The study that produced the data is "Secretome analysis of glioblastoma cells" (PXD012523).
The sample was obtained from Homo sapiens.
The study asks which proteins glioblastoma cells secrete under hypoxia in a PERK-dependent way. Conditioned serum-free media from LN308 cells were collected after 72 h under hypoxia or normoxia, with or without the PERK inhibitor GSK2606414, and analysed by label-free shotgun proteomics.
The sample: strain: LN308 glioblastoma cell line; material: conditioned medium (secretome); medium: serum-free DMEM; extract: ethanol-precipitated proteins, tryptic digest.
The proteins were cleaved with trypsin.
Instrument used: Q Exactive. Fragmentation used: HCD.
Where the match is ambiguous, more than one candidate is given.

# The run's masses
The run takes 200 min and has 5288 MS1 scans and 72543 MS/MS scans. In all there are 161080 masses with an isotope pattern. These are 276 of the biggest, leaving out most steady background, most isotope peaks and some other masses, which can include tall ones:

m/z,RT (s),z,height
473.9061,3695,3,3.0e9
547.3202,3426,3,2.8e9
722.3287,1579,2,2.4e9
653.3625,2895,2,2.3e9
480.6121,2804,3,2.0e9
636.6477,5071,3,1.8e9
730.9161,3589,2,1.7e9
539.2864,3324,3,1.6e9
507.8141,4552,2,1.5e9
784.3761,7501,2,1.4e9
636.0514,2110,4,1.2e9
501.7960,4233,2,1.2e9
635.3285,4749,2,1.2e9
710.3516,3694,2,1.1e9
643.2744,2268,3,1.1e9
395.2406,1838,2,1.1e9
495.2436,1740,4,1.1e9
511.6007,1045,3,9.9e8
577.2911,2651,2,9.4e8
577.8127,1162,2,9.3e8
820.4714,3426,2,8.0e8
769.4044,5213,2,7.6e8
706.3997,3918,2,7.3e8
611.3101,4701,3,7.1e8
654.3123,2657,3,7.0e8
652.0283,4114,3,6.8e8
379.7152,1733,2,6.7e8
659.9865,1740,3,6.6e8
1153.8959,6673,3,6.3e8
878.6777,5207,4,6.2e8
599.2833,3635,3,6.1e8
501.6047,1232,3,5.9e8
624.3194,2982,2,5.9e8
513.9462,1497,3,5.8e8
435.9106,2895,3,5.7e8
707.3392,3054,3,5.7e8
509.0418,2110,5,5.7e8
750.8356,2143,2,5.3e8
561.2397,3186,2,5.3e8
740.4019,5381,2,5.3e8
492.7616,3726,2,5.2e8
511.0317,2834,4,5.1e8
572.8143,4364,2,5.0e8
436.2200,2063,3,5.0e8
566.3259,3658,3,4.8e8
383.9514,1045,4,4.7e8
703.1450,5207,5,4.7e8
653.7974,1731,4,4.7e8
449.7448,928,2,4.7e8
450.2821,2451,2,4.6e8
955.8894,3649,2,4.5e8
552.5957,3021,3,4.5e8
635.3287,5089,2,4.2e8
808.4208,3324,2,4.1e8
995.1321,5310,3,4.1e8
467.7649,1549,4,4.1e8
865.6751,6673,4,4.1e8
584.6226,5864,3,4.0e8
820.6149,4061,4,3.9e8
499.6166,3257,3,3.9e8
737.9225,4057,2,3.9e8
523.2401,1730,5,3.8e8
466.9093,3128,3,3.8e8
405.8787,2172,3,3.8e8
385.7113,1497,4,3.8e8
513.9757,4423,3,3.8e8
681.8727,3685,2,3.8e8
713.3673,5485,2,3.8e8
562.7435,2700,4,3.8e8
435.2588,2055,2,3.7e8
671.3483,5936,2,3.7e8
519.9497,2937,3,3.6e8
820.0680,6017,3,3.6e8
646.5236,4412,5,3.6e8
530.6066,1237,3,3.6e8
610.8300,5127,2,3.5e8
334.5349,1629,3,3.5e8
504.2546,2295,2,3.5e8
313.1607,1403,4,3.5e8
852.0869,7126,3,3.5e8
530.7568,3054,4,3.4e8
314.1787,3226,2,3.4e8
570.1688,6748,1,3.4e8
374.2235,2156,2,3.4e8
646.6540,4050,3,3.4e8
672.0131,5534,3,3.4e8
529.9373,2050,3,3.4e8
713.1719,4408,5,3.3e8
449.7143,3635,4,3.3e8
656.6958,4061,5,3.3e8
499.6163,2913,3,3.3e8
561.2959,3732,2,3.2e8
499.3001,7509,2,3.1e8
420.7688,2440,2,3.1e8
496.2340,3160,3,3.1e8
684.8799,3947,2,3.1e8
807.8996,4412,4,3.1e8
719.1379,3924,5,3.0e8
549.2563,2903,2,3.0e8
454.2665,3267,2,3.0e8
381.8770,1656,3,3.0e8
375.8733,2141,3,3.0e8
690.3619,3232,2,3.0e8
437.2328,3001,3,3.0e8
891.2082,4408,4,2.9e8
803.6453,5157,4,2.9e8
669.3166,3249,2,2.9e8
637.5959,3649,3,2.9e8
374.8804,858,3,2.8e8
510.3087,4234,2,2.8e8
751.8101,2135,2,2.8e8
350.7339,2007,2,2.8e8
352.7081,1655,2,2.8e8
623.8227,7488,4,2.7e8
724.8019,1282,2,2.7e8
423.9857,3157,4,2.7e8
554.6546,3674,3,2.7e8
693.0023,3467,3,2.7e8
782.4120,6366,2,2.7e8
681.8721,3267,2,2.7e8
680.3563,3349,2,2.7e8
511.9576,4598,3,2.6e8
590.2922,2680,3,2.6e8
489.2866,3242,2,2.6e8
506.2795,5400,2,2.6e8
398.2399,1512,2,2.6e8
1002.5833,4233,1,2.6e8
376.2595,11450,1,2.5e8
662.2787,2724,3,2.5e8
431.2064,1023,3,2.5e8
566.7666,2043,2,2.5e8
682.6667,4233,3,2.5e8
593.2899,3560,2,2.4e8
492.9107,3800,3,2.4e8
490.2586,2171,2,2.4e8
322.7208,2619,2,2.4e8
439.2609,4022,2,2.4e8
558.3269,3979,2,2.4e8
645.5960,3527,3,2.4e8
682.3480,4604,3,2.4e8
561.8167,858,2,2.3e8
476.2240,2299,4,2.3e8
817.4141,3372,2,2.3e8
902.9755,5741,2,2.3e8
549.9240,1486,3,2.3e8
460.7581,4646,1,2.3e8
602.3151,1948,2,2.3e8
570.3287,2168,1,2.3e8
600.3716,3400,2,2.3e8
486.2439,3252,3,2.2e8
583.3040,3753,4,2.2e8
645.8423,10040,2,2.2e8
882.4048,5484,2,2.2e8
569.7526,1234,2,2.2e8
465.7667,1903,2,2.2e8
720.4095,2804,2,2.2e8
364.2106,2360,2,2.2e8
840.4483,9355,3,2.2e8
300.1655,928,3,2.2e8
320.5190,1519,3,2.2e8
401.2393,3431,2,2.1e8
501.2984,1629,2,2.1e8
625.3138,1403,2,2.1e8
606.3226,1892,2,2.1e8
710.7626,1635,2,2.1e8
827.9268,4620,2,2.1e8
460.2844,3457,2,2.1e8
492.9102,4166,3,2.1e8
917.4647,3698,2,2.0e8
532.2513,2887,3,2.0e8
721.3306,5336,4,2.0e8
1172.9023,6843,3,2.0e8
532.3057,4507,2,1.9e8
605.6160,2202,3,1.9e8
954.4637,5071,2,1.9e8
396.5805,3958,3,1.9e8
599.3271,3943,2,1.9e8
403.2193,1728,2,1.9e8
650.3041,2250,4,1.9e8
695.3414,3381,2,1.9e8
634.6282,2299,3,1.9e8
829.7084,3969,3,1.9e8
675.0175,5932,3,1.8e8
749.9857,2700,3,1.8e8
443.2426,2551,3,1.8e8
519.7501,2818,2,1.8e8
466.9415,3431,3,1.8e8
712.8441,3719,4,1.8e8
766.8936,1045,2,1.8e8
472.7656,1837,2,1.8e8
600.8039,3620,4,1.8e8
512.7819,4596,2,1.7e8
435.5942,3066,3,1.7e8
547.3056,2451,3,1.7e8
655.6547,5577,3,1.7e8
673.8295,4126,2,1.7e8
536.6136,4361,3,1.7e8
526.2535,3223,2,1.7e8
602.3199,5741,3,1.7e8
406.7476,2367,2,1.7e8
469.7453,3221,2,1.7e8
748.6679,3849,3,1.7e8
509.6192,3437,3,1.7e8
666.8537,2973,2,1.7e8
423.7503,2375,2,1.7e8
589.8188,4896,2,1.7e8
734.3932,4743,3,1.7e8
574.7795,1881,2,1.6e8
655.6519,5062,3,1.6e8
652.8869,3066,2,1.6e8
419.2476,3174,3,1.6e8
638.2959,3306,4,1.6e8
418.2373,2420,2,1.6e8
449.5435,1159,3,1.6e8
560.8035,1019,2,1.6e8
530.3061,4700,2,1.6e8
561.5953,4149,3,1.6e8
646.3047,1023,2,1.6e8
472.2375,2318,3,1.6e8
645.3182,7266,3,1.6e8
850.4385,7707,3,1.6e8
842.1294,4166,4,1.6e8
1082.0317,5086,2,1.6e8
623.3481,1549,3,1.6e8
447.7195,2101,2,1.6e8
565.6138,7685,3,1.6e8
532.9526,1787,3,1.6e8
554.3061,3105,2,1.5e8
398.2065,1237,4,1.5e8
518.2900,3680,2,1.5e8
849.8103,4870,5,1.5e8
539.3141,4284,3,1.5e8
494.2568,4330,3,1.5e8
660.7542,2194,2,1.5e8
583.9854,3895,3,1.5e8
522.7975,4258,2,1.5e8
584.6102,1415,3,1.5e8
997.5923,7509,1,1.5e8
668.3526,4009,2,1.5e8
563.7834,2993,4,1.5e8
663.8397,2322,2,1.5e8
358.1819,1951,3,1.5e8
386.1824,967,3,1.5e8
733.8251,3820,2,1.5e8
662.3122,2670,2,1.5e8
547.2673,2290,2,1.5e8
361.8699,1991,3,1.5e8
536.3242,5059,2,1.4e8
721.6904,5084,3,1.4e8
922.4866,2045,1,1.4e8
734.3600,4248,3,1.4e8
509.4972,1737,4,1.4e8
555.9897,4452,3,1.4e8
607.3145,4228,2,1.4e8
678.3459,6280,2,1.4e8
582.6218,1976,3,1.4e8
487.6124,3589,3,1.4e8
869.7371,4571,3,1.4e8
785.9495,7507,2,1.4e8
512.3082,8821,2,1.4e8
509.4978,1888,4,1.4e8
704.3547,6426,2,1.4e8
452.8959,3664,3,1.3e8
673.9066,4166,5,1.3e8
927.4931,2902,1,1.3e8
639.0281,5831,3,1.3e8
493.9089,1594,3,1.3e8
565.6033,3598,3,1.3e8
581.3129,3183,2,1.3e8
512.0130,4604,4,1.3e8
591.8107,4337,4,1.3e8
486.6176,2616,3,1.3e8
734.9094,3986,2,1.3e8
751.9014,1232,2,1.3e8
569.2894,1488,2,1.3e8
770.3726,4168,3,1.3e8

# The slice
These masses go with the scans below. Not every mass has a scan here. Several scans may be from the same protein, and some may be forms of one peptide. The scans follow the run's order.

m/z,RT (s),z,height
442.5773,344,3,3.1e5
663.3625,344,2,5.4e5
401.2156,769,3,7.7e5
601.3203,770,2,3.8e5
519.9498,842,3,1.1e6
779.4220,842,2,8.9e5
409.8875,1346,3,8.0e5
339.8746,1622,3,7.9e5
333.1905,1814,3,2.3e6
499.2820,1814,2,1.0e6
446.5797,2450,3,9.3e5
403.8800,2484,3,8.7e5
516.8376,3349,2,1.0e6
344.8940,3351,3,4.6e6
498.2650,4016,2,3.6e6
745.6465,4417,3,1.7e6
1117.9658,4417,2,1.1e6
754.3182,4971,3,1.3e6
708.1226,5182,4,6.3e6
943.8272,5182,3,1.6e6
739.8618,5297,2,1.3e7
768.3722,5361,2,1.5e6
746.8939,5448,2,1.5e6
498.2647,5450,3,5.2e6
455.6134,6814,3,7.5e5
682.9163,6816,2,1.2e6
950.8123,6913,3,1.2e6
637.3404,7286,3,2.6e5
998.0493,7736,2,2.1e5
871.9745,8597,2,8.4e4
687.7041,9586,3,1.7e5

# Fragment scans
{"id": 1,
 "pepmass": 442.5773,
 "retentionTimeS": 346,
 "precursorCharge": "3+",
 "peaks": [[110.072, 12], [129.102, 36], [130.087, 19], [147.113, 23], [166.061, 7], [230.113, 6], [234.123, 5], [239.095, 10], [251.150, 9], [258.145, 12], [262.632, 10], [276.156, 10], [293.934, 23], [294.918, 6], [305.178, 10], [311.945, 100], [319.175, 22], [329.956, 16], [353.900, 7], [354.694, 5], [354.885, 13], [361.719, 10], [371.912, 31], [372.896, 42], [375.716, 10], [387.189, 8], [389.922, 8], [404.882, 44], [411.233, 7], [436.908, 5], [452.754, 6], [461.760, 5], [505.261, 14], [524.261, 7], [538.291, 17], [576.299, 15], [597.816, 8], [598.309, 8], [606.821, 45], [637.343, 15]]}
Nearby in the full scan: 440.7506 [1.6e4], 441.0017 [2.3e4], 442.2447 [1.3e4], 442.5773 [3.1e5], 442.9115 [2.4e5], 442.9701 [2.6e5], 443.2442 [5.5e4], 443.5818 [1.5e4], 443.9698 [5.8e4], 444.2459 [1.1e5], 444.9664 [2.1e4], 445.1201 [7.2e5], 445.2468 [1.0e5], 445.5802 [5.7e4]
Fragment annotation: y1 +K 147.113, y2 +E 276.156, y4 +TQ 505.261, y5 +A 576.299, y9^2+ 538.291, y10^2+ +H 606.821, y10^3+ 404.882, b2 +LH 251.150, b5 +RTE 637.343, b5^2+ 319.175, b6^2+ +L 375.716, b7^2+ +A 411.233, b8^2+ +T 461.760, y1-H2O 129.102, y1-NH3 130.087, y2-H2O 258.145, y3-NH3 387.189, y10-H2O^2+ 597.816, y10-NH3^2+ 598.309, b8-H2O^2+ 452.754, internal TQ 230.113, internal HRTE 524.261, imm H 110.072
Top hit: LHRTELATQEK [confident]
From: Plectin (PLEC, Q15149)

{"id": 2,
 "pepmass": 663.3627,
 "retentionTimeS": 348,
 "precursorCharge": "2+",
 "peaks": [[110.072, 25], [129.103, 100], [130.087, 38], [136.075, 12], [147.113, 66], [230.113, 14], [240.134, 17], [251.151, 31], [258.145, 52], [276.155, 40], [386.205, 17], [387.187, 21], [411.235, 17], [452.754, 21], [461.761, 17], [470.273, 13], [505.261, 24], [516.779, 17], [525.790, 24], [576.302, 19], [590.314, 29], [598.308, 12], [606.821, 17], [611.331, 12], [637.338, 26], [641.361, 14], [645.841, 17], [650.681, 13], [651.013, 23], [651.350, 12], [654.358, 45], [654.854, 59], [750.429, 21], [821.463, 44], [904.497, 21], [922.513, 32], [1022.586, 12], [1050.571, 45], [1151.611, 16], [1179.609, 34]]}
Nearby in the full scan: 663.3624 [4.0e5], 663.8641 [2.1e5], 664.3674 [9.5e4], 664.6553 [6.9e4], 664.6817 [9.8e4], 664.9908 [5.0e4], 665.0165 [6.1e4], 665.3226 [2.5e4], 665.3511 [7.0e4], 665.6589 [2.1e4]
Same neutral mass as scan 1, at another charge and at about the same time. The peaks in common include scan 1's b5, b7^2+, b8^2+, y1, y2, y4, y5 and y10^2+.
Fragment annotation: y1 +K 147.113, y2 +E 276.155, y4 +TQ 505.261, y5 +A 576.302, y10^2+ 606.821, b2 +LH 251.151, b5 +RTE 637.338, b6 +L 750.429, b7 +A 821.463, b7^2+ 411.235, b8 +T 922.513, b8^2+ 461.761, b9 +Q 1050.571, b9^2+ 525.790, b10 +E 1179.609, b10^2+ 590.314, y1-H2O 129.103, y1-NH3 130.087, y2-H2O 258.145, y3-H2O 386.205, y3-NH3 387.187, y10-NH3^2+ 598.308, b8-H2O 904.497, b8-H2O^2+ 452.754, b9-H2O^2+ 516.779, a10 1151.611, prec-H2O^2+ 654.358, prec-NH3^2+ 654.854, internal TQ 230.113, imm H 110.072
Top hit: LHRTELATQEK [confident]
From: Plectin (PLEC, Q15149)

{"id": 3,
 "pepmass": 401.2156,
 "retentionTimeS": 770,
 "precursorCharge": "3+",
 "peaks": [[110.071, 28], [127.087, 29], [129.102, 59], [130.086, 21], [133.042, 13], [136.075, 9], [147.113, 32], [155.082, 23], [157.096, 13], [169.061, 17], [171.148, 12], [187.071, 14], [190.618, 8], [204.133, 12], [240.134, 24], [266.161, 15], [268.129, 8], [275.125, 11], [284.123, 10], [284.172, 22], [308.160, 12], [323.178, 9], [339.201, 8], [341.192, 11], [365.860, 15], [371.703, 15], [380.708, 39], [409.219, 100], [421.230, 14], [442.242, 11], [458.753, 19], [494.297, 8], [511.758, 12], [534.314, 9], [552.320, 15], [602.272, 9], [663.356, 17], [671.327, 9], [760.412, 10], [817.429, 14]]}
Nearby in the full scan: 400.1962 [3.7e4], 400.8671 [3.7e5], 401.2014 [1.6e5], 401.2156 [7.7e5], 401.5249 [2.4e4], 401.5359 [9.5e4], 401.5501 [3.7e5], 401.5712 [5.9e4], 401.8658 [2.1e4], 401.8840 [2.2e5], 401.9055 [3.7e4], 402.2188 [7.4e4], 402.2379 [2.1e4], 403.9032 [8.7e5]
Fragment annotation: y1 +K 147.113, y2 +H 284.172, y3 +H 421.230, y4 +L 534.314, y5 +E 663.356, y6 +P 760.412, y6^2+ 380.708, y7 +G 817.429, y7^2+ 409.219, y8^2+ +V 458.753, b2 +EG 187.071, y1-H2O 129.102, y1-NH3 130.086, y2-H2O 266.161, y5-H2O^2+ 323.178, y6-H2O^2+ 371.703, b2-H2O 169.061, b3-H2O 268.129, internal GP-CO 127.087, internal GP 155.082, internal GV 157.096, internal HH 275.125, internal GPE 284.123, imm H 110.071
Top hit: EGVVGPELHHK [confident]
From: Plectin (PLEC, Q15149)

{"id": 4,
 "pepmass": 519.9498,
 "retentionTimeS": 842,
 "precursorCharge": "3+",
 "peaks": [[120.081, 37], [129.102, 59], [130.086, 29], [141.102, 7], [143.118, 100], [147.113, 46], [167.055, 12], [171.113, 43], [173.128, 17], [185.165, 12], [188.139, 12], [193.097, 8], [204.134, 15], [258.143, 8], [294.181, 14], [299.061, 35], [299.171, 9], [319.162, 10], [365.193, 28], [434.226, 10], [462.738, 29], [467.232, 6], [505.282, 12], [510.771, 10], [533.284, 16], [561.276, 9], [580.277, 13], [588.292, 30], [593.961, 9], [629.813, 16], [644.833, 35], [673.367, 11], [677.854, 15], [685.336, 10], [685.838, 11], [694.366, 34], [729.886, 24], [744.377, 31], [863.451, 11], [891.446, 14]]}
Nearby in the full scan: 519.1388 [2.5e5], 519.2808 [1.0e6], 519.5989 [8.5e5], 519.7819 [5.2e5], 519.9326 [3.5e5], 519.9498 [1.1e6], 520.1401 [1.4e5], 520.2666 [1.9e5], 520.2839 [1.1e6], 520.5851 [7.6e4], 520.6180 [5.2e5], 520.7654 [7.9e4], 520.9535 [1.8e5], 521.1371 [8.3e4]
Fragment annotation: y1 +K 147.113, y10^2+ 588.292, y11^2+ +L 644.833, y12^2+ +V 694.366, y13^2+ +A 729.886, b2 +VA 171.113, y1-H2O 129.102, y1-NH3 130.086, y2-NH3 258.143, a2 143.118
Top hit: VAVLSQNRTENAQK [fairly confident]
From: Acetyl-CoA acetyltransferase, cytosolic (ACAT2, Q9BWD1)

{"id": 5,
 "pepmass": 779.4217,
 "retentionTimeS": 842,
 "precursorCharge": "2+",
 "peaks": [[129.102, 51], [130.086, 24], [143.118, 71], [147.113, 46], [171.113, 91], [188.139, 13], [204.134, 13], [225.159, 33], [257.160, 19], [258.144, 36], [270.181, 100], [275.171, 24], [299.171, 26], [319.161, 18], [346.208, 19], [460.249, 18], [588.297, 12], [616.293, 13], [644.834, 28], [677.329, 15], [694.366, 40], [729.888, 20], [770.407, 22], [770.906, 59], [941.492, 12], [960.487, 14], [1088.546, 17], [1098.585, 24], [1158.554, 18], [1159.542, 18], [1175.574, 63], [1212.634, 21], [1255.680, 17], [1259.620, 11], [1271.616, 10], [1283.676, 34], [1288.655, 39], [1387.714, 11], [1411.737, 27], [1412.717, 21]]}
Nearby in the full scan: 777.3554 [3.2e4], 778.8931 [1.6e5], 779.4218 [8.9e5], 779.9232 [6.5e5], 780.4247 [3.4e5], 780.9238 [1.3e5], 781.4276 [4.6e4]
Same neutral mass as scan 4, at another charge and at about the same time. The peaks in common include scan 4's b2, y1, y10^2+, y11^2+, y12^2+ and y13^2+.
Fragment annotation: y1 +K 147.113, y2 +Q 275.171, y3 +A 346.208, y4 +N 460.249, y8 960.487, y9 +Q 1088.546, y10 +S 1175.574, y10^2+ 588.297, y11 +L 1288.655, y11^2+ 644.834, y12 +V 1387.714, y12^2+ 694.366, y13^2+ +A 729.888, b2 +VA 171.113, b3 +V 270.181, b10 1098.585, b11 +N 1212.634, b12 +A 1283.676, b13 +Q 1411.737, y1-H2O 129.102, y1-NH3 130.086, y2-H2O 257.160, y2-NH3 258.144, y10-NH3 1158.554, y11-NH3 1271.616, a2 143.118, a12 1255.680, prec-H2O^2+ 770.407, prec-NH3^2+ 770.906
Top hit: VAVLSQNRTENAQK [confident]
From: Acetyl-CoA acetyltransferase, cytosolic (ACAT2, Q9BWD1)

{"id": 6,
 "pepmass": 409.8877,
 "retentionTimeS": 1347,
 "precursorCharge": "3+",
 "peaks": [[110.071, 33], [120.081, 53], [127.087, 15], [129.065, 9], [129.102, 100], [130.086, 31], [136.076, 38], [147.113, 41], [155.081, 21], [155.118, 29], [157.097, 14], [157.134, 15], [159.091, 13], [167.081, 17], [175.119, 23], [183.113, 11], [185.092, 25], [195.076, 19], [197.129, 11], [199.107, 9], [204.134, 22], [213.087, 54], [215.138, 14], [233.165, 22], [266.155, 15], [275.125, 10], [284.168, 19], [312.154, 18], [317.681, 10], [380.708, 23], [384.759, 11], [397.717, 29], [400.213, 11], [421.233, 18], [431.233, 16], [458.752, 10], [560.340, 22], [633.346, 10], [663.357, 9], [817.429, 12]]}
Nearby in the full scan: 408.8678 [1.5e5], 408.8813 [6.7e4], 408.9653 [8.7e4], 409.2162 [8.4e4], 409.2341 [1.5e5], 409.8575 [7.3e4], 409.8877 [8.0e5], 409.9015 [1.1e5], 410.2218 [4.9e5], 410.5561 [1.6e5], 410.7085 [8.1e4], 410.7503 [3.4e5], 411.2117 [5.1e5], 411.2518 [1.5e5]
Compared with scan 3, this peptide measures about 26.02 Da heavier. The peaks in common include scan 3's y1, y2, y3, y5, y6^2+, y7 and y8^2+. Moved by the same mass: scan 3's b2 to 213.087.
Fragment annotation: y1 +K 147.113, y2 +H 284.168, y3 +H 421.233, y5 +EL 663.357, y6^2+ +P 380.708, y7 +G 817.429, y8^2+ +V 458.752, b2 +[Delta:H(2)C(2)]-EG 213.087, b3 +V 312.154, y1-H2O 129.102, y1-NH3 130.086, y7-H2O^2+ 400.213, b2-H2O 195.076, a2 185.092, imm H 110.071
Top hit: [Delta:H(2)C(2)]-EGVVGPELHHK [fairly confident]
From: Plectin (PLEC, Q15149)

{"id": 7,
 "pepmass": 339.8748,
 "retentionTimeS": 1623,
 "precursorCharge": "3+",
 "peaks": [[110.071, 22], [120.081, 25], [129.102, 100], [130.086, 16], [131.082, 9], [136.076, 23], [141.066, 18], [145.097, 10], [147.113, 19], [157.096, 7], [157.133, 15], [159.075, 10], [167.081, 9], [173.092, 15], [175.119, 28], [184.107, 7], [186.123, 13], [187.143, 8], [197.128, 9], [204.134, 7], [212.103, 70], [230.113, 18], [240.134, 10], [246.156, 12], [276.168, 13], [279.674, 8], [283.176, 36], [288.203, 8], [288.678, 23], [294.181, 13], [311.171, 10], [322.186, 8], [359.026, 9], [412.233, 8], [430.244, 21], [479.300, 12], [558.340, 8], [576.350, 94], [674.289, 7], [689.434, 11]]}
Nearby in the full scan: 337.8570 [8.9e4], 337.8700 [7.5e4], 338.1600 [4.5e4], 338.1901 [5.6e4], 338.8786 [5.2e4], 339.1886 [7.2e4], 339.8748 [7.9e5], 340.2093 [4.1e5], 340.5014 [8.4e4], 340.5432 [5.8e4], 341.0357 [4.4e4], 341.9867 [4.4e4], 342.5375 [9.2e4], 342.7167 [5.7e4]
Fragment annotation: y1 +K 147.113, y2 +F 294.181, y4 +GK 479.300, y5 +P 576.350, y5^2+ 288.678, y6 +L 689.434, b2 +VG 157.096, y1-NH3 130.086, y2-H2O 276.168, b3-H2O 240.134, b4-H2O 311.171, a2 129.102, internal GT-CO 131.082, internal GT-H2O 141.066, internal TA-CO 145.097, internal GT 159.075, internal TA 173.092, internal GK 186.123, internal GTA-H2O 212.103, internal GTA 230.113, internal PGK 283.176, internal PGKF 430.244, imm F 120.081
Top hit: VGTALPGKFK [confident]
From: 1,4-alpha-glucan-branching enzyme (GBE1, Q04446)

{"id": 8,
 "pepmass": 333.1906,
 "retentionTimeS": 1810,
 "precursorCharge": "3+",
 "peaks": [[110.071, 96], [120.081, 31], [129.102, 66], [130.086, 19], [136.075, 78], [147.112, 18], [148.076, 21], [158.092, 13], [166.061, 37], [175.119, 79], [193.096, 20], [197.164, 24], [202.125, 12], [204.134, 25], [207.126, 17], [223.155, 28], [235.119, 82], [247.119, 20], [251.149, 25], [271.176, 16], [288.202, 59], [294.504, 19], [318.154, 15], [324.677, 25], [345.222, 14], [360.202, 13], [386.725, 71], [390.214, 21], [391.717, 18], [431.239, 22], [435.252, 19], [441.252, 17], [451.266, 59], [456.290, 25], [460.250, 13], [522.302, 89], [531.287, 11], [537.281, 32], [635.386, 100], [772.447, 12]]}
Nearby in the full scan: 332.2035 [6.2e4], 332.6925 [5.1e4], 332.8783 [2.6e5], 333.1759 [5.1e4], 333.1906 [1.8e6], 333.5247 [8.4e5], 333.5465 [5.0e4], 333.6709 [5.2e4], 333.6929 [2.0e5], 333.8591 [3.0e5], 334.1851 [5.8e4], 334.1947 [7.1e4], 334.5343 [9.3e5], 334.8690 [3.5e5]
Fragment annotation: y1 +R 175.119, y2 +L 288.202, y3 +Y 451.266, y4 +A 522.302, y5 +L 635.386, y6 +H 772.447, y6^2+ 386.725, y7^2+ +P 435.252, y1-NH3 158.092, y2-NH3 271.176, internal PH-CO 207.126, internal HL-CO 223.155, internal PH 235.119, internal HL 251.149, imm H 110.071, imm Y 136.075
Top hit: [Carbamidomethyl]-APHLAYLR [fairly confident]
From: Acetyl-CoA acetyltransferase, cytosolic (ACAT2, Q9BWD1)

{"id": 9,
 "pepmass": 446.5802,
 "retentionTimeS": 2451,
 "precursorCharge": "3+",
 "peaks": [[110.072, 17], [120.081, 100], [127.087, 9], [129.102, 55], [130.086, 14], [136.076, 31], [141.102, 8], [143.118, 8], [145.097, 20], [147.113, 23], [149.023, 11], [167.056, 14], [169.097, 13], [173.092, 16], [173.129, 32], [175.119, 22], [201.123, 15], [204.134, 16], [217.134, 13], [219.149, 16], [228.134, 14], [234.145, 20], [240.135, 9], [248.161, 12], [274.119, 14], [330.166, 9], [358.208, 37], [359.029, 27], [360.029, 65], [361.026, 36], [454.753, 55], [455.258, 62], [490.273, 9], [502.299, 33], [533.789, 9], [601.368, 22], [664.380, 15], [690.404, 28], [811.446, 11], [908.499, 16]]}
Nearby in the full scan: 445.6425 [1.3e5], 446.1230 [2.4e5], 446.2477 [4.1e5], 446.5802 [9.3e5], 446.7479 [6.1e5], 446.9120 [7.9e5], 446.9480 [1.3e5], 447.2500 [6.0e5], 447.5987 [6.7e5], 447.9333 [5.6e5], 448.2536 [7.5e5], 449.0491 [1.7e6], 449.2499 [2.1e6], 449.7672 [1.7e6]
Fragment annotation: y1 +K 147.113, y2 +G 204.134, y4^2+ +FQ 240.135, y6 +GK 664.380, y7 +F 811.446, y8 +P 908.499, y8^2+ 454.753, y9^2+ +A 490.273, y10^2+ +S 533.789, b2 +AT 173.092, y1-H2O 129.102, y1-NH3 130.086, a2 145.097, imm F 120.081, y8^2+ M+1 455.258
Top hit: ATVSAPFGKFQGK [confident]
From: Plectin (PLEC, Q15149)

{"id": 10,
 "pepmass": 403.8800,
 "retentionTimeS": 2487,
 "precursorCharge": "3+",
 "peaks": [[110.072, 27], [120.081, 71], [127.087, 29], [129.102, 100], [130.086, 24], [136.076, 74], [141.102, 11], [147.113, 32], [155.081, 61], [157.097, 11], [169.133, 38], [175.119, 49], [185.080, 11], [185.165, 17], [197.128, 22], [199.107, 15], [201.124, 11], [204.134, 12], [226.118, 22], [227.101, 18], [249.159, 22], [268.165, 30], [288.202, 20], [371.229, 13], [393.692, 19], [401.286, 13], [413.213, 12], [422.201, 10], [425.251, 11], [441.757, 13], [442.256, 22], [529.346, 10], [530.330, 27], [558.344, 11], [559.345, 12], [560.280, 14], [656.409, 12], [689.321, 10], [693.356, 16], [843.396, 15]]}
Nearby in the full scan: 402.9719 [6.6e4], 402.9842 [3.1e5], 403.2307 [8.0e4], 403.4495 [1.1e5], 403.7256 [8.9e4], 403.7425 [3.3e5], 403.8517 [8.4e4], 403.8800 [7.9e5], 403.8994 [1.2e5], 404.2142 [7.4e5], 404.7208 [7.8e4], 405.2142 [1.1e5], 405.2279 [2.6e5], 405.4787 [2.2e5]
Fragment annotation: y1 +K 147.113, y3 +HE 413.213, y4 +F 560.280, y5 +E 689.321, y6^2+ +P 393.692, y7 +G 843.396, y7^2+ 422.201, b2 +[Delta:H(2)C(2)]-AG 155.081, b3 +L 268.165, y1-H2O 129.102, y1-NH3 130.086, a2 127.087, imm H 110.072, imm F 120.081
Top hit: [Delta:H(2)C(2)]-AGLVGPEFHEK [fairly confident]
From: Plectin (PLEC, Q15149)

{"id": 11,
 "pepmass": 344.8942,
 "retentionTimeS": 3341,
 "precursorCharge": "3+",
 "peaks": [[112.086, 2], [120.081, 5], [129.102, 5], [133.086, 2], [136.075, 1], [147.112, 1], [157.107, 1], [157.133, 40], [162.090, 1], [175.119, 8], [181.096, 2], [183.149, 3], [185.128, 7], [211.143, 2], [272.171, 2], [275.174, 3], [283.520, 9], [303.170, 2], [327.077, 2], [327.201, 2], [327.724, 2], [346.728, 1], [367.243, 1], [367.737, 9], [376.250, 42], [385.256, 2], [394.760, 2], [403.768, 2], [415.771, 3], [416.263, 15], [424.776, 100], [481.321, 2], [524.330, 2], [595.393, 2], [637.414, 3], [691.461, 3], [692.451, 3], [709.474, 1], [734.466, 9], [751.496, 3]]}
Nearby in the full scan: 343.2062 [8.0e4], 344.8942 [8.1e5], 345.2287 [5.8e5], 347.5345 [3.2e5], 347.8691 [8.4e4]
Fragment annotation: y1 +R 175.119, y2 +P 272.171, y3 +L 385.256, y5^2+ +LR 327.724, y6 +P 751.496, y6^2+ 376.250, y7^2+ +P 424.776, y7^3+ 283.520, y8^2+ +L 481.321, b2 +AL 185.128, y1-H2O 157.107, y3-H2O 367.243, y4-NH3 524.330, y5-NH3 637.414, y6-NH3 734.466, y6-NH3^2+ 367.737, y7-NH3^2+ 416.263, a2 157.133, internal LP-CO 183.149, internal LP 211.143, imm R-NH3 112.086
Top hit: ALPPLRLPR [confident]
From: Vasorin (VASN, Q6EMK4)

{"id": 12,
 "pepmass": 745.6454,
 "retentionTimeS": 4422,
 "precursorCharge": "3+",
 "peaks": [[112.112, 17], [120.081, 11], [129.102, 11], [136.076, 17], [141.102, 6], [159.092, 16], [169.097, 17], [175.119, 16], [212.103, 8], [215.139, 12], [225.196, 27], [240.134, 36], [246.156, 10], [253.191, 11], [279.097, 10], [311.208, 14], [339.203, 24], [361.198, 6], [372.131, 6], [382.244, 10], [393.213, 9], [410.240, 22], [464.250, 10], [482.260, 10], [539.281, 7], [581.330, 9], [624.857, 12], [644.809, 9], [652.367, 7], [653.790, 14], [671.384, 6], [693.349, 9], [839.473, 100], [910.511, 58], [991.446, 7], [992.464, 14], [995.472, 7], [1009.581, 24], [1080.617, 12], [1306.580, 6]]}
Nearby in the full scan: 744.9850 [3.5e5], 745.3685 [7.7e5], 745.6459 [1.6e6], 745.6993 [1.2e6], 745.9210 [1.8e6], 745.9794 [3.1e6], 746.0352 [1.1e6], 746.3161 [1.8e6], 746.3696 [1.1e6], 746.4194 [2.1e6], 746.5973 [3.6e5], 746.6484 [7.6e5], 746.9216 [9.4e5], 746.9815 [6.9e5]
Fragment annotation: y1 +R 175.119, y2 +W 361.198, y5 +NFA 693.349, y8 +GNQ 992.464, y11 +PGC[Carbamidomethyl] 1306.580, y11^2+ 653.790, imm F 120.081, imm W 159.092
Top hit: AGDWQC[Carbamidomethyl]PNPGC[Carbamidomethyl]GNQNFAWR [fairly confident]
From: RNA-binding protein EWS (EWSR1, Q01844)

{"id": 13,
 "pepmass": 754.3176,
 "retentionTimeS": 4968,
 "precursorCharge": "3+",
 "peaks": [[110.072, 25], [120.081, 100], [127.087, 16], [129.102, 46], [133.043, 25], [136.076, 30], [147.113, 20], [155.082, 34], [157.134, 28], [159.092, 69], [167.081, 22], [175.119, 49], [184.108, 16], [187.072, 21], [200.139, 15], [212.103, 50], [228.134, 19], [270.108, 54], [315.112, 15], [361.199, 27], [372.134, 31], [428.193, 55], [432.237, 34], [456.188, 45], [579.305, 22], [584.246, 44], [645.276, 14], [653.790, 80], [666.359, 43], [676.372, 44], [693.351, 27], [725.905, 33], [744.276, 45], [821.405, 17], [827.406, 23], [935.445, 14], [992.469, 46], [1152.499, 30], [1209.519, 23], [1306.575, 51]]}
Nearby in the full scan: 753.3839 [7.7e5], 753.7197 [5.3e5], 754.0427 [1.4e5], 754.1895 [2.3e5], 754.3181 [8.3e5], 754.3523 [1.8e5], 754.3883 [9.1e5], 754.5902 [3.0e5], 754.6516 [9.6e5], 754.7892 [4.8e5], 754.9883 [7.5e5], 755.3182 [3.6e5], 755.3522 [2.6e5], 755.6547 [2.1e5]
Against scan 12, the neutral mass is about 26.02 Da heavier. Recurring here: scan 12's y1, y2, y5, y8, y11 and y11^2+.
Fragment annotation: y1 +R 175.119, y2 +W 361.199, y3 +A 432.237, y4 +F 579.305, y5 +N 693.351, y6 +Q 821.405, y7 +N 935.445, y8 +G 992.469, y9 +C[Carbamidomethyl] 1152.499, y10 +G 1209.519, y11 +P 1306.575, y11^2+ 653.790, b2 +[Delta:H(2)C(2)]-AG 155.082, b3 +D 270.108, b4 +W 456.188, b5 +Q 584.246, b6 +C[Carbamidomethyl] 744.276, y11-NH3^2+ 645.276, a2 127.087, a4 428.193, internal PN-CO 184.108, internal PN 212.103, internal PGC[Carbamidomethyl] 315.112, internal C[Carbamidomethyl]PN 372.134, imm F 120.081, imm C(cam) 133.043, imm W 159.092
Top hit: [Delta:H(2)C(2)]-AGDWQC[Carbamidomethyl]PNPGC[Carbamidomethyl]GNQNFAWR [fairly confident]
From: RNA-binding protein EWS (EWSR1, Q01844)

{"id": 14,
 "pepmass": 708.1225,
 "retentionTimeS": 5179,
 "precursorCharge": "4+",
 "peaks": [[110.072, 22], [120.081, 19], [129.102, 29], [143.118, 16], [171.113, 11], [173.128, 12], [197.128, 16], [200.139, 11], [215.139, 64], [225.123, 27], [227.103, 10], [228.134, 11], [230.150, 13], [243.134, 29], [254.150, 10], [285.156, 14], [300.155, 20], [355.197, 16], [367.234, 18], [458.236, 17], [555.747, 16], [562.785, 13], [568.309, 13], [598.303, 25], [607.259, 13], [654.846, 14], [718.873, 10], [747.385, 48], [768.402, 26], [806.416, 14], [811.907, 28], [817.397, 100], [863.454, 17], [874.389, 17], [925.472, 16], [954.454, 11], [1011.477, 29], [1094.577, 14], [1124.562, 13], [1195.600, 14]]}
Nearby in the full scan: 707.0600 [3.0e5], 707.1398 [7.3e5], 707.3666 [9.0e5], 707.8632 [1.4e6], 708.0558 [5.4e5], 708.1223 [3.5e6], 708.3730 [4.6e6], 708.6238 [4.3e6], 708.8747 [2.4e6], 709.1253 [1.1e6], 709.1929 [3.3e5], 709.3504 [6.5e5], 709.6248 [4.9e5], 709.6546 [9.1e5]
Fragment annotation: y6 607.259, y8 +PL 817.397, y9 +H 954.454, y10 +G 1011.477, y11 +L 1124.562, y11^2+ 562.785, y12 +A 1195.600, y12^2+ 598.303, y13^2+ +I 654.846, y15^2+ +GA 718.873, y16^2+ +G 747.385, y17^2+ +E 811.907, y19^2+ +NI 925.472, y23^3+ 768.402, y24^3+ +N 806.416, b2 +EL 243.134, b3 +G 300.155, b10 1094.577, b2-H2O 225.123, b8-H2O 863.454, a2 215.139, internal LG-CO 143.118, internal LG 171.113, internal LN-CO 200.139, internal PE 227.103, internal LN 228.134, internal GLN 285.156, internal PEK 355.197, internal PEKVN 568.309, imm H 110.072
Top hit: ELGLNPEKVNIEGGAIALGHPLGASGC[Carbamidomethyl]R [confident]
From: Acetyl-CoA acetyltransferase, cytosolic (ACAT2, Q9BWD1)

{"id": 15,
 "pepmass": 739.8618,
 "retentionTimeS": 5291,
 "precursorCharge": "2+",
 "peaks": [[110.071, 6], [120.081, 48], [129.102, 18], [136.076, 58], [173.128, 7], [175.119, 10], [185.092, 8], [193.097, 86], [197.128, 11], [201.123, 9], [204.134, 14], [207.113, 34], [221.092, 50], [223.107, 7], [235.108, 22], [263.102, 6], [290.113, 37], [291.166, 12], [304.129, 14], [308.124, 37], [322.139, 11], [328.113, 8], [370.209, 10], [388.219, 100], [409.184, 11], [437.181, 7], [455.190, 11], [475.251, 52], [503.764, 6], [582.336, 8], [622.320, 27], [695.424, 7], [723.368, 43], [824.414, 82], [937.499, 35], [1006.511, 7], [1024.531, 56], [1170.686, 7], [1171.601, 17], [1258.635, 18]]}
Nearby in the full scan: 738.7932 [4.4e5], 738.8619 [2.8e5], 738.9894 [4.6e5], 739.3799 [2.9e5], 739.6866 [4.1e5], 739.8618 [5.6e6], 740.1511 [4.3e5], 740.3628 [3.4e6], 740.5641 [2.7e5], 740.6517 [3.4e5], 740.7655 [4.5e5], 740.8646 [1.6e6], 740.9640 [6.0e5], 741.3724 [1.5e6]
Fragment annotation: y2 +GK 204.134, y3 +S 291.166, y4 +P 388.219, y5 +S 475.251, y6 +F 622.320, y7 +T 723.368, y8 +T 824.414, y9 +L 937.499, y10 +S 1024.531, y11 +F 1171.601, y12 +S 1258.635, b2 +GY 221.092, b3 +S 308.124, b4 +F 455.190, y1-H2O 129.102, y4-H2O 370.209, y10-H2O 1006.511, y10-H2O^2+ 503.764, b3-H2O 290.113, b4-H2O 437.181, a2 193.097, internal SL-CO 173.128, internal SP 185.092, internal SL 201.123, internal SF-CO 207.113, internal SF 235.108, internal SFS-H2O 304.129, internal SFS 322.139, imm F 120.081, imm Y 136.076
Top hit: GYSFSLTTFSPSGK [confident]
From: Proteasome subunit alpha type-2 (PSMA2, P25787)

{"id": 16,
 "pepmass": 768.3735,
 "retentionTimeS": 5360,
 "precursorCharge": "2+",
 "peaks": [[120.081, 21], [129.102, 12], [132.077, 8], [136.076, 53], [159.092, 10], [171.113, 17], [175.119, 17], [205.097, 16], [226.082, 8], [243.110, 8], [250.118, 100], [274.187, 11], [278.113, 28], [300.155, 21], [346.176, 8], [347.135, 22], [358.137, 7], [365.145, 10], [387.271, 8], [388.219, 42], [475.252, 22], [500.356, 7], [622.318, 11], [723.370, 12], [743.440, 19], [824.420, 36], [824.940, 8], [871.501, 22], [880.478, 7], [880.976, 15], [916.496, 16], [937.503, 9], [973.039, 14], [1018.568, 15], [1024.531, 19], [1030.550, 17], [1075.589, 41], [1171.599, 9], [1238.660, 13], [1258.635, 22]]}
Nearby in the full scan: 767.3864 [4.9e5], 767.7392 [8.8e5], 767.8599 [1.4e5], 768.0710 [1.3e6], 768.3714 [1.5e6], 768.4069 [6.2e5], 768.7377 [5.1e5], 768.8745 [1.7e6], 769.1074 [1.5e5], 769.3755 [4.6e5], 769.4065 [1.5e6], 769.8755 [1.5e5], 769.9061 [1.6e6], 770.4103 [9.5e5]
Against scan 15, the neutral mass is about 57.02 Da heavier. Shared peaks include scan 15's y5, y6, y7, y8, y9, y10, y11 and y12. Shifted by that mass: scan 15's b2 to 278.113, b3 to 365.145.
Fragment annotation: y4 388.219, y5 +S 475.252, y6 +F 622.318, y7 +T 723.370, y8 +T 824.420, y9 +L 937.503, y10 +S 1024.531, y11 +F 1171.599, y12 +S 1258.635, b2 +[Carbamidomethyl]-GY 278.113, b3 +S 365.145, y1-H2O 129.102, b3-H2O 347.135, a2 250.118, imm F 120.081, imm Y 136.076
Top hit: [Carbamidomethyl]-GYSFSLTTFSPSGK [tentative]
From: Proteasome subunit alpha type-2 (PSMA2, P25787), if the peptide is right

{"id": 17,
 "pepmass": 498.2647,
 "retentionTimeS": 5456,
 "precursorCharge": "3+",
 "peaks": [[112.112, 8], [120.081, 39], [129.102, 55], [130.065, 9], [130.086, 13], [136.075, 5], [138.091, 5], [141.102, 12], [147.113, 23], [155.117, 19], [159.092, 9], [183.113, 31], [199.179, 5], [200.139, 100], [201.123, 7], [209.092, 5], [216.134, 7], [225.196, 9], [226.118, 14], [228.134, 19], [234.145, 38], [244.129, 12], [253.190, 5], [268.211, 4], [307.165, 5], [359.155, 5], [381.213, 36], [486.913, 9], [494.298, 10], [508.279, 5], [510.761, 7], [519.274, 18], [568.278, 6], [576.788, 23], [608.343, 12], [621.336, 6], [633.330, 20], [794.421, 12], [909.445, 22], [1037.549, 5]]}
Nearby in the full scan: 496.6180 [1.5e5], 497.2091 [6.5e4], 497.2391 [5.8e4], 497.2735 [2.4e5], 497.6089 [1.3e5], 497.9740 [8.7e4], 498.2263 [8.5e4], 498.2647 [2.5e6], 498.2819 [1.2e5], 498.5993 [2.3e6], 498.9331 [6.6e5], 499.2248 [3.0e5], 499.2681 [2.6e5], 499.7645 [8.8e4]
Fragment annotation: y1 +K 147.113, y2 +S 234.145, y3 +F 381.213, y4 +I 494.298, y5 +N 608.343, y6 +W 794.421, y7 +D 909.445, y8 +K 1037.549, y8^2+ 519.274, y9^2+ +D 576.788, y10^2+ +L 633.330, b2 +NL 228.134, y1-H2O 129.102, y1-NH3 130.086, y2-H2O 216.134, y8-NH3^2+ 510.761, y9-NH3^2+ 568.278, a2 200.139, internal DK 244.129, internal DKD 359.155, imm F 120.081, imm W 159.092
Top hit: NLLDKDWNIFSK [confident]
From: Macrophage colony-stimulating factor 1 (CSF1, P09603)

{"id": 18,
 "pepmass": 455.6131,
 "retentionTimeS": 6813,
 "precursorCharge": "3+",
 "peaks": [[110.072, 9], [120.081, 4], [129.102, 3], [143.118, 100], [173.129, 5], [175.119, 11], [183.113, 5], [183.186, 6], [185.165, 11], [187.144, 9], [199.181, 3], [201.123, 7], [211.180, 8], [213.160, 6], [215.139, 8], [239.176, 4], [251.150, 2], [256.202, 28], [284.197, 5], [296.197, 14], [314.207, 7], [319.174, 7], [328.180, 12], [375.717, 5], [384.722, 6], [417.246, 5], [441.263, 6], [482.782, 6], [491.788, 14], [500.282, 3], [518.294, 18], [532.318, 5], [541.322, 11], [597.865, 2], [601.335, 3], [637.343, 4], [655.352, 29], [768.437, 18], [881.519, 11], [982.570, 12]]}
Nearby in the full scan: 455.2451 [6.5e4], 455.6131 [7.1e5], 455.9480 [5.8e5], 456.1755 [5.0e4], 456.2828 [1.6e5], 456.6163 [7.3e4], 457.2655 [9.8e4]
Fragment annotation: y1 +R 175.119, y3 +LE 417.246, y4 +T 518.294, y5 +H 655.352, y5^2+ 328.180, y6 +L 768.437, y6^2+ 384.722, y7 +L 881.519, y7^2+ 441.263, y8 +T 982.570, y8^2+ 491.788, y9^2+ +V 541.322, y10^2+ +L 597.865, b2 +[Carbamidomethyl]-IL 284.197, y4-H2O 500.282, y5-H2O 637.343, y5-H2O^2+ 319.174, y6-H2O^2+ 375.717, y8-H2O^2+ 482.782, y9-H2O^2+ 532.318, a1 143.118, a2 256.202, internal VT-CO 173.129, internal VT-H2O 183.113, internal LV-CO 185.165, internal TL-CO 187.144, internal VT 201.123, internal LV 213.160, internal TL 215.139, internal LH 251.150, internal LVT-H2O 296.197, internal LVT 314.207, imm H 110.072
Top hit: [Carbamidomethyl]-ILVTLLHTLER [fairly confident]
From: Acetyl-CoA acetyltransferase, cytosolic (ACAT2, Q9BWD1)

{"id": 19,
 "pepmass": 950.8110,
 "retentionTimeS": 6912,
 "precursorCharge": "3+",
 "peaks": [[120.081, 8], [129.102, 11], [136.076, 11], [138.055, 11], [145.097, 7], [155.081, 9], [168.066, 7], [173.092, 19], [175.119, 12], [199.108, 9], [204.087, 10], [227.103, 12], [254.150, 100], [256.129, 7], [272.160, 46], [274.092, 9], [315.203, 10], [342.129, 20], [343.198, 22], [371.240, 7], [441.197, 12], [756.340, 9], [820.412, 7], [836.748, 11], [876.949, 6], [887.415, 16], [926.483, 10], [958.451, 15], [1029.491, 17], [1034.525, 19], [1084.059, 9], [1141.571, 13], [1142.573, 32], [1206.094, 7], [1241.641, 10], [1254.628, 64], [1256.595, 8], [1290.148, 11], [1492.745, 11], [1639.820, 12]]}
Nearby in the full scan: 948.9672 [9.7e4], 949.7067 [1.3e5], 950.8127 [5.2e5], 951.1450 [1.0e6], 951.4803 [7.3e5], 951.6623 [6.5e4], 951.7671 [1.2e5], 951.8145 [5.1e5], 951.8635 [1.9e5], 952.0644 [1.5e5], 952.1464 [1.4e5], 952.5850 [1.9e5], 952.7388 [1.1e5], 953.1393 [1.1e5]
Fragment annotation: y1 +R 175.119, y3 +PV 371.240, y8 887.415, y9 +A 958.451, y10 +A 1029.491, y11 +L 1142.573, y12 +V 1241.641, y14 +GH[Carbamidomethyl] 1492.745, y15 +F 1639.820, y15^2+ 820.412, y16^2+ +I 876.949, y17^2+ +V 926.483, y19^2+ +SE 1034.525, y20^2+ +V 1084.059, y21^2+ +D 1141.571, y22^2+ +E 1206.094, y23^2+ +P 1254.628, y24^2+ +A 1290.148, b2 +AT 173.092, b3 +V 272.160, b4 +A 343.198, b2-H2O 155.081, b3-H2O 254.150, a2 145.097, a4 315.203, internal PE-CO 199.108, internal PE 227.103, internal PED 342.129, internal PEDV 441.197, imm F 120.081
Top hit: ATVAPEDVSEVIFGH[Carbamidomethyl]VLAAGC[Carbamidomethyl]GQNPVR [leaning]
From: Acetyl-CoA acetyltransferase, cytosolic (ACAT2, Q9BWD1), if the peptide is right

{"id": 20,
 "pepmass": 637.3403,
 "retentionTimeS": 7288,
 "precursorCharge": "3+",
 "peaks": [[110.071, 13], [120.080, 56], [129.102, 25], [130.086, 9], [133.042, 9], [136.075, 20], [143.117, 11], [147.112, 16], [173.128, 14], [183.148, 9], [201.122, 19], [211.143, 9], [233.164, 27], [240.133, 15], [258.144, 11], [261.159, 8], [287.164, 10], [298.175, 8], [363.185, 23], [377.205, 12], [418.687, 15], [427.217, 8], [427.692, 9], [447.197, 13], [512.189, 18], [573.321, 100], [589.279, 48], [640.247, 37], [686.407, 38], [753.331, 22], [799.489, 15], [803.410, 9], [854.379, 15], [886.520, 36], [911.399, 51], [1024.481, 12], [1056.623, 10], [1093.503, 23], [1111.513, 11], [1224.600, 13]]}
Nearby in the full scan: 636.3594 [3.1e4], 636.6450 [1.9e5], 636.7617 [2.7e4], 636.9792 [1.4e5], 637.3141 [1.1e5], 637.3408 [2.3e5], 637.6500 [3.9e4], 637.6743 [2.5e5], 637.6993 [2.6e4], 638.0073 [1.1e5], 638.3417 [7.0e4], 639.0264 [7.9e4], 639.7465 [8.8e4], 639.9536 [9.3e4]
Fragment annotation: y1 +K 147.112, y3 +SE 363.185, y5 +PL 573.321, y5^2+ 287.164, y6 +L 686.407, y7 +L 799.489, y8 +S 886.520, y10 +GL 1056.623, b4 512.189, b5 +Q 640.247, b6 +L 753.331, b7 +T 854.379, b7^2+ 427.692, b8 +G 911.399, b9 +L 1024.481, b10 +S 1111.513, b11 +L 1224.600, y1-H2O 129.102, y1-NH3 130.086, y2-H2O 258.144, b7-H2O^2+ 418.687, b8-H2O^2+ 447.197, b10-H2O 1093.503, internal LS-CO 173.128, internal LP-CO 183.148, internal LS 201.122, internal LP 211.143, internal PLS 298.175, internal PLSE 427.217
Top hit: C[Pyro-carbamidomethyl]RPDQLTGLSLLPLSEK [leaning]
From: Plectin (PLEC, Q15149), if the peptide is right

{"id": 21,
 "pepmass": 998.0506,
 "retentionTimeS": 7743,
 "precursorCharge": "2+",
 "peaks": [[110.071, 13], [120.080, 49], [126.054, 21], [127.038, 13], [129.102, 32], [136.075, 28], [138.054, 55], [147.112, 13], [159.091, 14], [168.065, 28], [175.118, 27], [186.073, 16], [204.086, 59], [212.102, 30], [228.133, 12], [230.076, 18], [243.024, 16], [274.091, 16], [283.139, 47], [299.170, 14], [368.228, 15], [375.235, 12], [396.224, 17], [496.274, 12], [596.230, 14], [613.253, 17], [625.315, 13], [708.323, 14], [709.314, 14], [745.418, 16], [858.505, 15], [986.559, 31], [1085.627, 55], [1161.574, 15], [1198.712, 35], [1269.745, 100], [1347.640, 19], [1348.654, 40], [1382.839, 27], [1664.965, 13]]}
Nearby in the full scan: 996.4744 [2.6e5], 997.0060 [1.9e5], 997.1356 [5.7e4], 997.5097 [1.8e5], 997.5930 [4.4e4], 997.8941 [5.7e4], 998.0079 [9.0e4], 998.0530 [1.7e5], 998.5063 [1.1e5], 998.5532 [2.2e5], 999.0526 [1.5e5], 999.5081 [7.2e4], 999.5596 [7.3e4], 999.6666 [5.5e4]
Fragment annotation: y1 +R 175.118, y3 +SL 375.235, y6 +QEL 745.418, y7 +L 858.505, y8 +Q 986.559, y9 +V 1085.627, y10 +I 1198.712, y11 +A 1269.745, y12 +I 1382.839, y15 +PNA 1664.965, b2 +DN 230.076, b6 613.253, b6-NH3 596.230, b7-H2O 708.323, b7-NH3 709.314, internal PN 212.102, internal VQ 228.133, internal PNA 283.139, internal NAI 299.170, internal PNAI 396.224
Top hit: DNTPNAIAIVQLQELSLR [confident]
From: Macrophage colony-stimulating factor 1 (CSF1, P09603)

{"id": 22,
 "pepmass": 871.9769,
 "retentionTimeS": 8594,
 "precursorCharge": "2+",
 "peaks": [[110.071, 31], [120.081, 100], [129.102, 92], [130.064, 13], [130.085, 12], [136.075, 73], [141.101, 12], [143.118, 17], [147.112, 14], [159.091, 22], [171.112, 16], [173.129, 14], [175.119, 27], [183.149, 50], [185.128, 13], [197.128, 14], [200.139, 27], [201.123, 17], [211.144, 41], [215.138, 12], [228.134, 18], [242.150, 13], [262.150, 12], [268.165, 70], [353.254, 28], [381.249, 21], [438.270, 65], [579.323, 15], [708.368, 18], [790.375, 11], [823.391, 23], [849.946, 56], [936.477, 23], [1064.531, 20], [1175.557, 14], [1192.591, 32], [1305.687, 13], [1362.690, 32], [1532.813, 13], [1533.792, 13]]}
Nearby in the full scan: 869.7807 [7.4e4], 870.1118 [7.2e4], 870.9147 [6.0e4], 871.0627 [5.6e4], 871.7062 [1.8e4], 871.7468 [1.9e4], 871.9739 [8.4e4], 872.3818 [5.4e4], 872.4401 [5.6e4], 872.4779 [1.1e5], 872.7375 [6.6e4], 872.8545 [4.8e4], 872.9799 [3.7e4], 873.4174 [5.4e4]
Fragment annotation: y1 +R 175.119, y2 +S 262.150, y5 +GLF 579.323, y6 +E 708.368, y7 +D 823.391, y8 +L 936.477, y9 +Q 1064.531, y10 +Q 1192.591, y11 +L 1305.687, y12 +G 1362.690, y14 +GL 1532.813, b2 +[Delta:H(2)C(2)]-LA 211.144, b3 +G 268.165, b4 +L 381.249, b5 +G 438.270, y10-NH3 1175.557, a2 183.149, a4 353.254, internal GL-CO 143.118, internal GL 171.112, internal GLG 228.134, internal LQ 242.150, imm F 120.081
Top hit: [Delta:H(2)C(2)]-LAGLGLQQLDEGLFSR [fairly confident]
From: Vasorin (VASN, Q6EMK4)

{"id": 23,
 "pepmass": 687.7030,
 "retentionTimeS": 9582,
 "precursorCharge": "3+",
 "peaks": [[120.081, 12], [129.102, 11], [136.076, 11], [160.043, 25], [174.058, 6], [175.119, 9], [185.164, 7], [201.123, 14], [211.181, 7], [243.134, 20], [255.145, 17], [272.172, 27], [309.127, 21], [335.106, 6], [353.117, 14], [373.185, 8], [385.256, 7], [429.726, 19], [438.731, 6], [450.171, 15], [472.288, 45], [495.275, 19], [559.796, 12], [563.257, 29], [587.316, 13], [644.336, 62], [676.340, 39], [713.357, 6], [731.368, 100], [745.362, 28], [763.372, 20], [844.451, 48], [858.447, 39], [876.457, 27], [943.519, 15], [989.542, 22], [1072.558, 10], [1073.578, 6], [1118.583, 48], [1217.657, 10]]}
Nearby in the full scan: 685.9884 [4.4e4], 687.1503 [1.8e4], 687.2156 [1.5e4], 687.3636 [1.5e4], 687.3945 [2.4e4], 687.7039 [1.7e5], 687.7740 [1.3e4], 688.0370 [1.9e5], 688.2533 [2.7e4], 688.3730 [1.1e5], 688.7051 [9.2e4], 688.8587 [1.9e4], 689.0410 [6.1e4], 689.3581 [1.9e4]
Fragment annotation: y1 +R 175.119, y2 +P 272.172, y3 +L 385.256, y4 +S 472.288, y5 +D 587.316, y6 +G 644.336, y7 +S 731.368, y8 +L 844.451, y9 +V 943.519, y10 +E 1072.558, b4 450.171, b5 +L 563.257, b6 +I 676.340, b7 +S 763.372, b8 +L 876.457, b8^2+ 438.731, b9 +L 989.542, b9^2+ 495.275, b10 +E 1118.583, b10^2+ 559.796, b11 +V 1217.657, y2-NH3 255.145, y7-H2O 713.357, b7-H2O 745.362, b7-H2O^2+ 373.185, b8-H2O 858.447, b8-H2O^2+ 429.726, internal IS 201.123, internal LE 243.134
Top hit: [Delta:H(2)C(2)]-DGHNLISLLEVLSGDSLPR [tentative]
From: Plectin (PLEC, Q15149), if the peptide is right

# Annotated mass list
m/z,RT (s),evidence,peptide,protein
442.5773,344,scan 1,LHRTELATQEK,PLEC
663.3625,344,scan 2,LHRTELATQEK,PLEC
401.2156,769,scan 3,EGVVGPELHHK,PLEC
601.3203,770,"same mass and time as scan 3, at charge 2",EGVVGPELHHK,PLEC
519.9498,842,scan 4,VAVLSQNRTENAQK,ACAT2
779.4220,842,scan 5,VAVLSQNRTENAQK,ACAT2
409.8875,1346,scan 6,[Delta:H(2)C(2)]-EGVVGPELHHK,PLEC
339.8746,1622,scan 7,VGTALPGKFK,GBE1
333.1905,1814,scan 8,[Carbamidomethyl]-APHLAYLR,ACAT2
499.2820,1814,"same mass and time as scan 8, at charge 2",[Carbamidomethyl]-APHLAYLR,ACAT2
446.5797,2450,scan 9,ATVSAPFGKFQGK,PLEC
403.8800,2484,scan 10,[Delta:H(2)C(2)]-AGLVGPEFHEK,PLEC
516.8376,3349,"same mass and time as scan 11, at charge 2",ALPPLRLPR,VASN
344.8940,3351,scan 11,ALPPLRLPR,VASN
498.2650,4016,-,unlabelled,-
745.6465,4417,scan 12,AGDWQC[Carbamidomethyl]PNPGC[Carbamidomethyl]GNQNFAWR,EWSR1
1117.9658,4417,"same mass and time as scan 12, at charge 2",AGDWQC[Carbamidomethyl]PNPGC[Carbamidomethyl]GNQNFAWR,EWSR1
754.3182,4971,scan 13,[Delta:H(2)C(2)]-AGDWQC[Carbamidomethyl]PNPGC[Carbamidomethyl]GNQNFAWR,EWSR1
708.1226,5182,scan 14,ELGLNPEKVNIEGGAIALGHPLGASGC[Carbamidomethyl]R,ACAT2
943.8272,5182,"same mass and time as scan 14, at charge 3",ELGLNPEKVNIEGGAIALGHPLGASGC[Carbamidomethyl]R,ACAT2
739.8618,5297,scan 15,GYSFSLTTFSPSGK,PSMA2
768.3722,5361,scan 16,[Carbamidomethyl]-GYSFSLTTFSPSGK (uncertain),"PSMA2, if the peptide is right"
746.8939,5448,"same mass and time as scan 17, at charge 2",NLLDKDWNIFSK,CSF1
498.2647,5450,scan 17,NLLDKDWNIFSK,CSF1
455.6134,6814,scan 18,[Carbamidomethyl]-ILVTLLHTLER,ACAT2
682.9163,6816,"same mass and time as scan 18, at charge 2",[Carbamidomethyl]-ILVTLLHTLER,ACAT2
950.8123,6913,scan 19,ATVAPEDVSEVIFGH[Carbamidomethyl]VLAAGC[Carbamidomethyl]GQNPVR (uncertain),"ACAT2, if the peptide is right"
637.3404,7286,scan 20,C[Pyro-carbamidomethyl]RPDQLTGLSLLPLSEK (uncertain),"PLEC, if the peptide is right"
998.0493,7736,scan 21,DNTPNAIAIVQLQELSLR,CSF1
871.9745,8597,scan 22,[Delta:H(2)C(2)]-LAGLGLQQLDEGLFSR,VASN
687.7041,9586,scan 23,[Delta:H(2)C(2)]-DGHNLISLLEVLSGDSLPR (uncertain),"PLEC, if the peptide is right"

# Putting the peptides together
- Scans 1, 2, 3, 6, 9 and 10: 4 peptides of Plectin (PLEC, Q15149). These scans cover residues 2554-2564, 2893-2903, 3045-3057 and 3221-3231 of its 4684 residues. Scans 20 and 23 may belong here too.
- Scans 4, 5, 8, 14 and 18: 4 peptides of Acetyl-CoA acetyltransferase, cytosolic (ACAT2, Q9BWD1). These scans cover residues 125-132, 181-194 and 334-372 of its 397 residues. Scan 19 may belong here too.
- Scans 11 and 22: 2 peptides of Vasorin (VASN, Q6EMK4). These scans cover residues 162-170 and 199-214 of its 673 residues.
- Scans 17 and 21: 2 peptides of Macrophage colony-stimulating factor 1 (CSF1, P09603). These scans cover residues 101-118 and 158-169 of its 554 residues.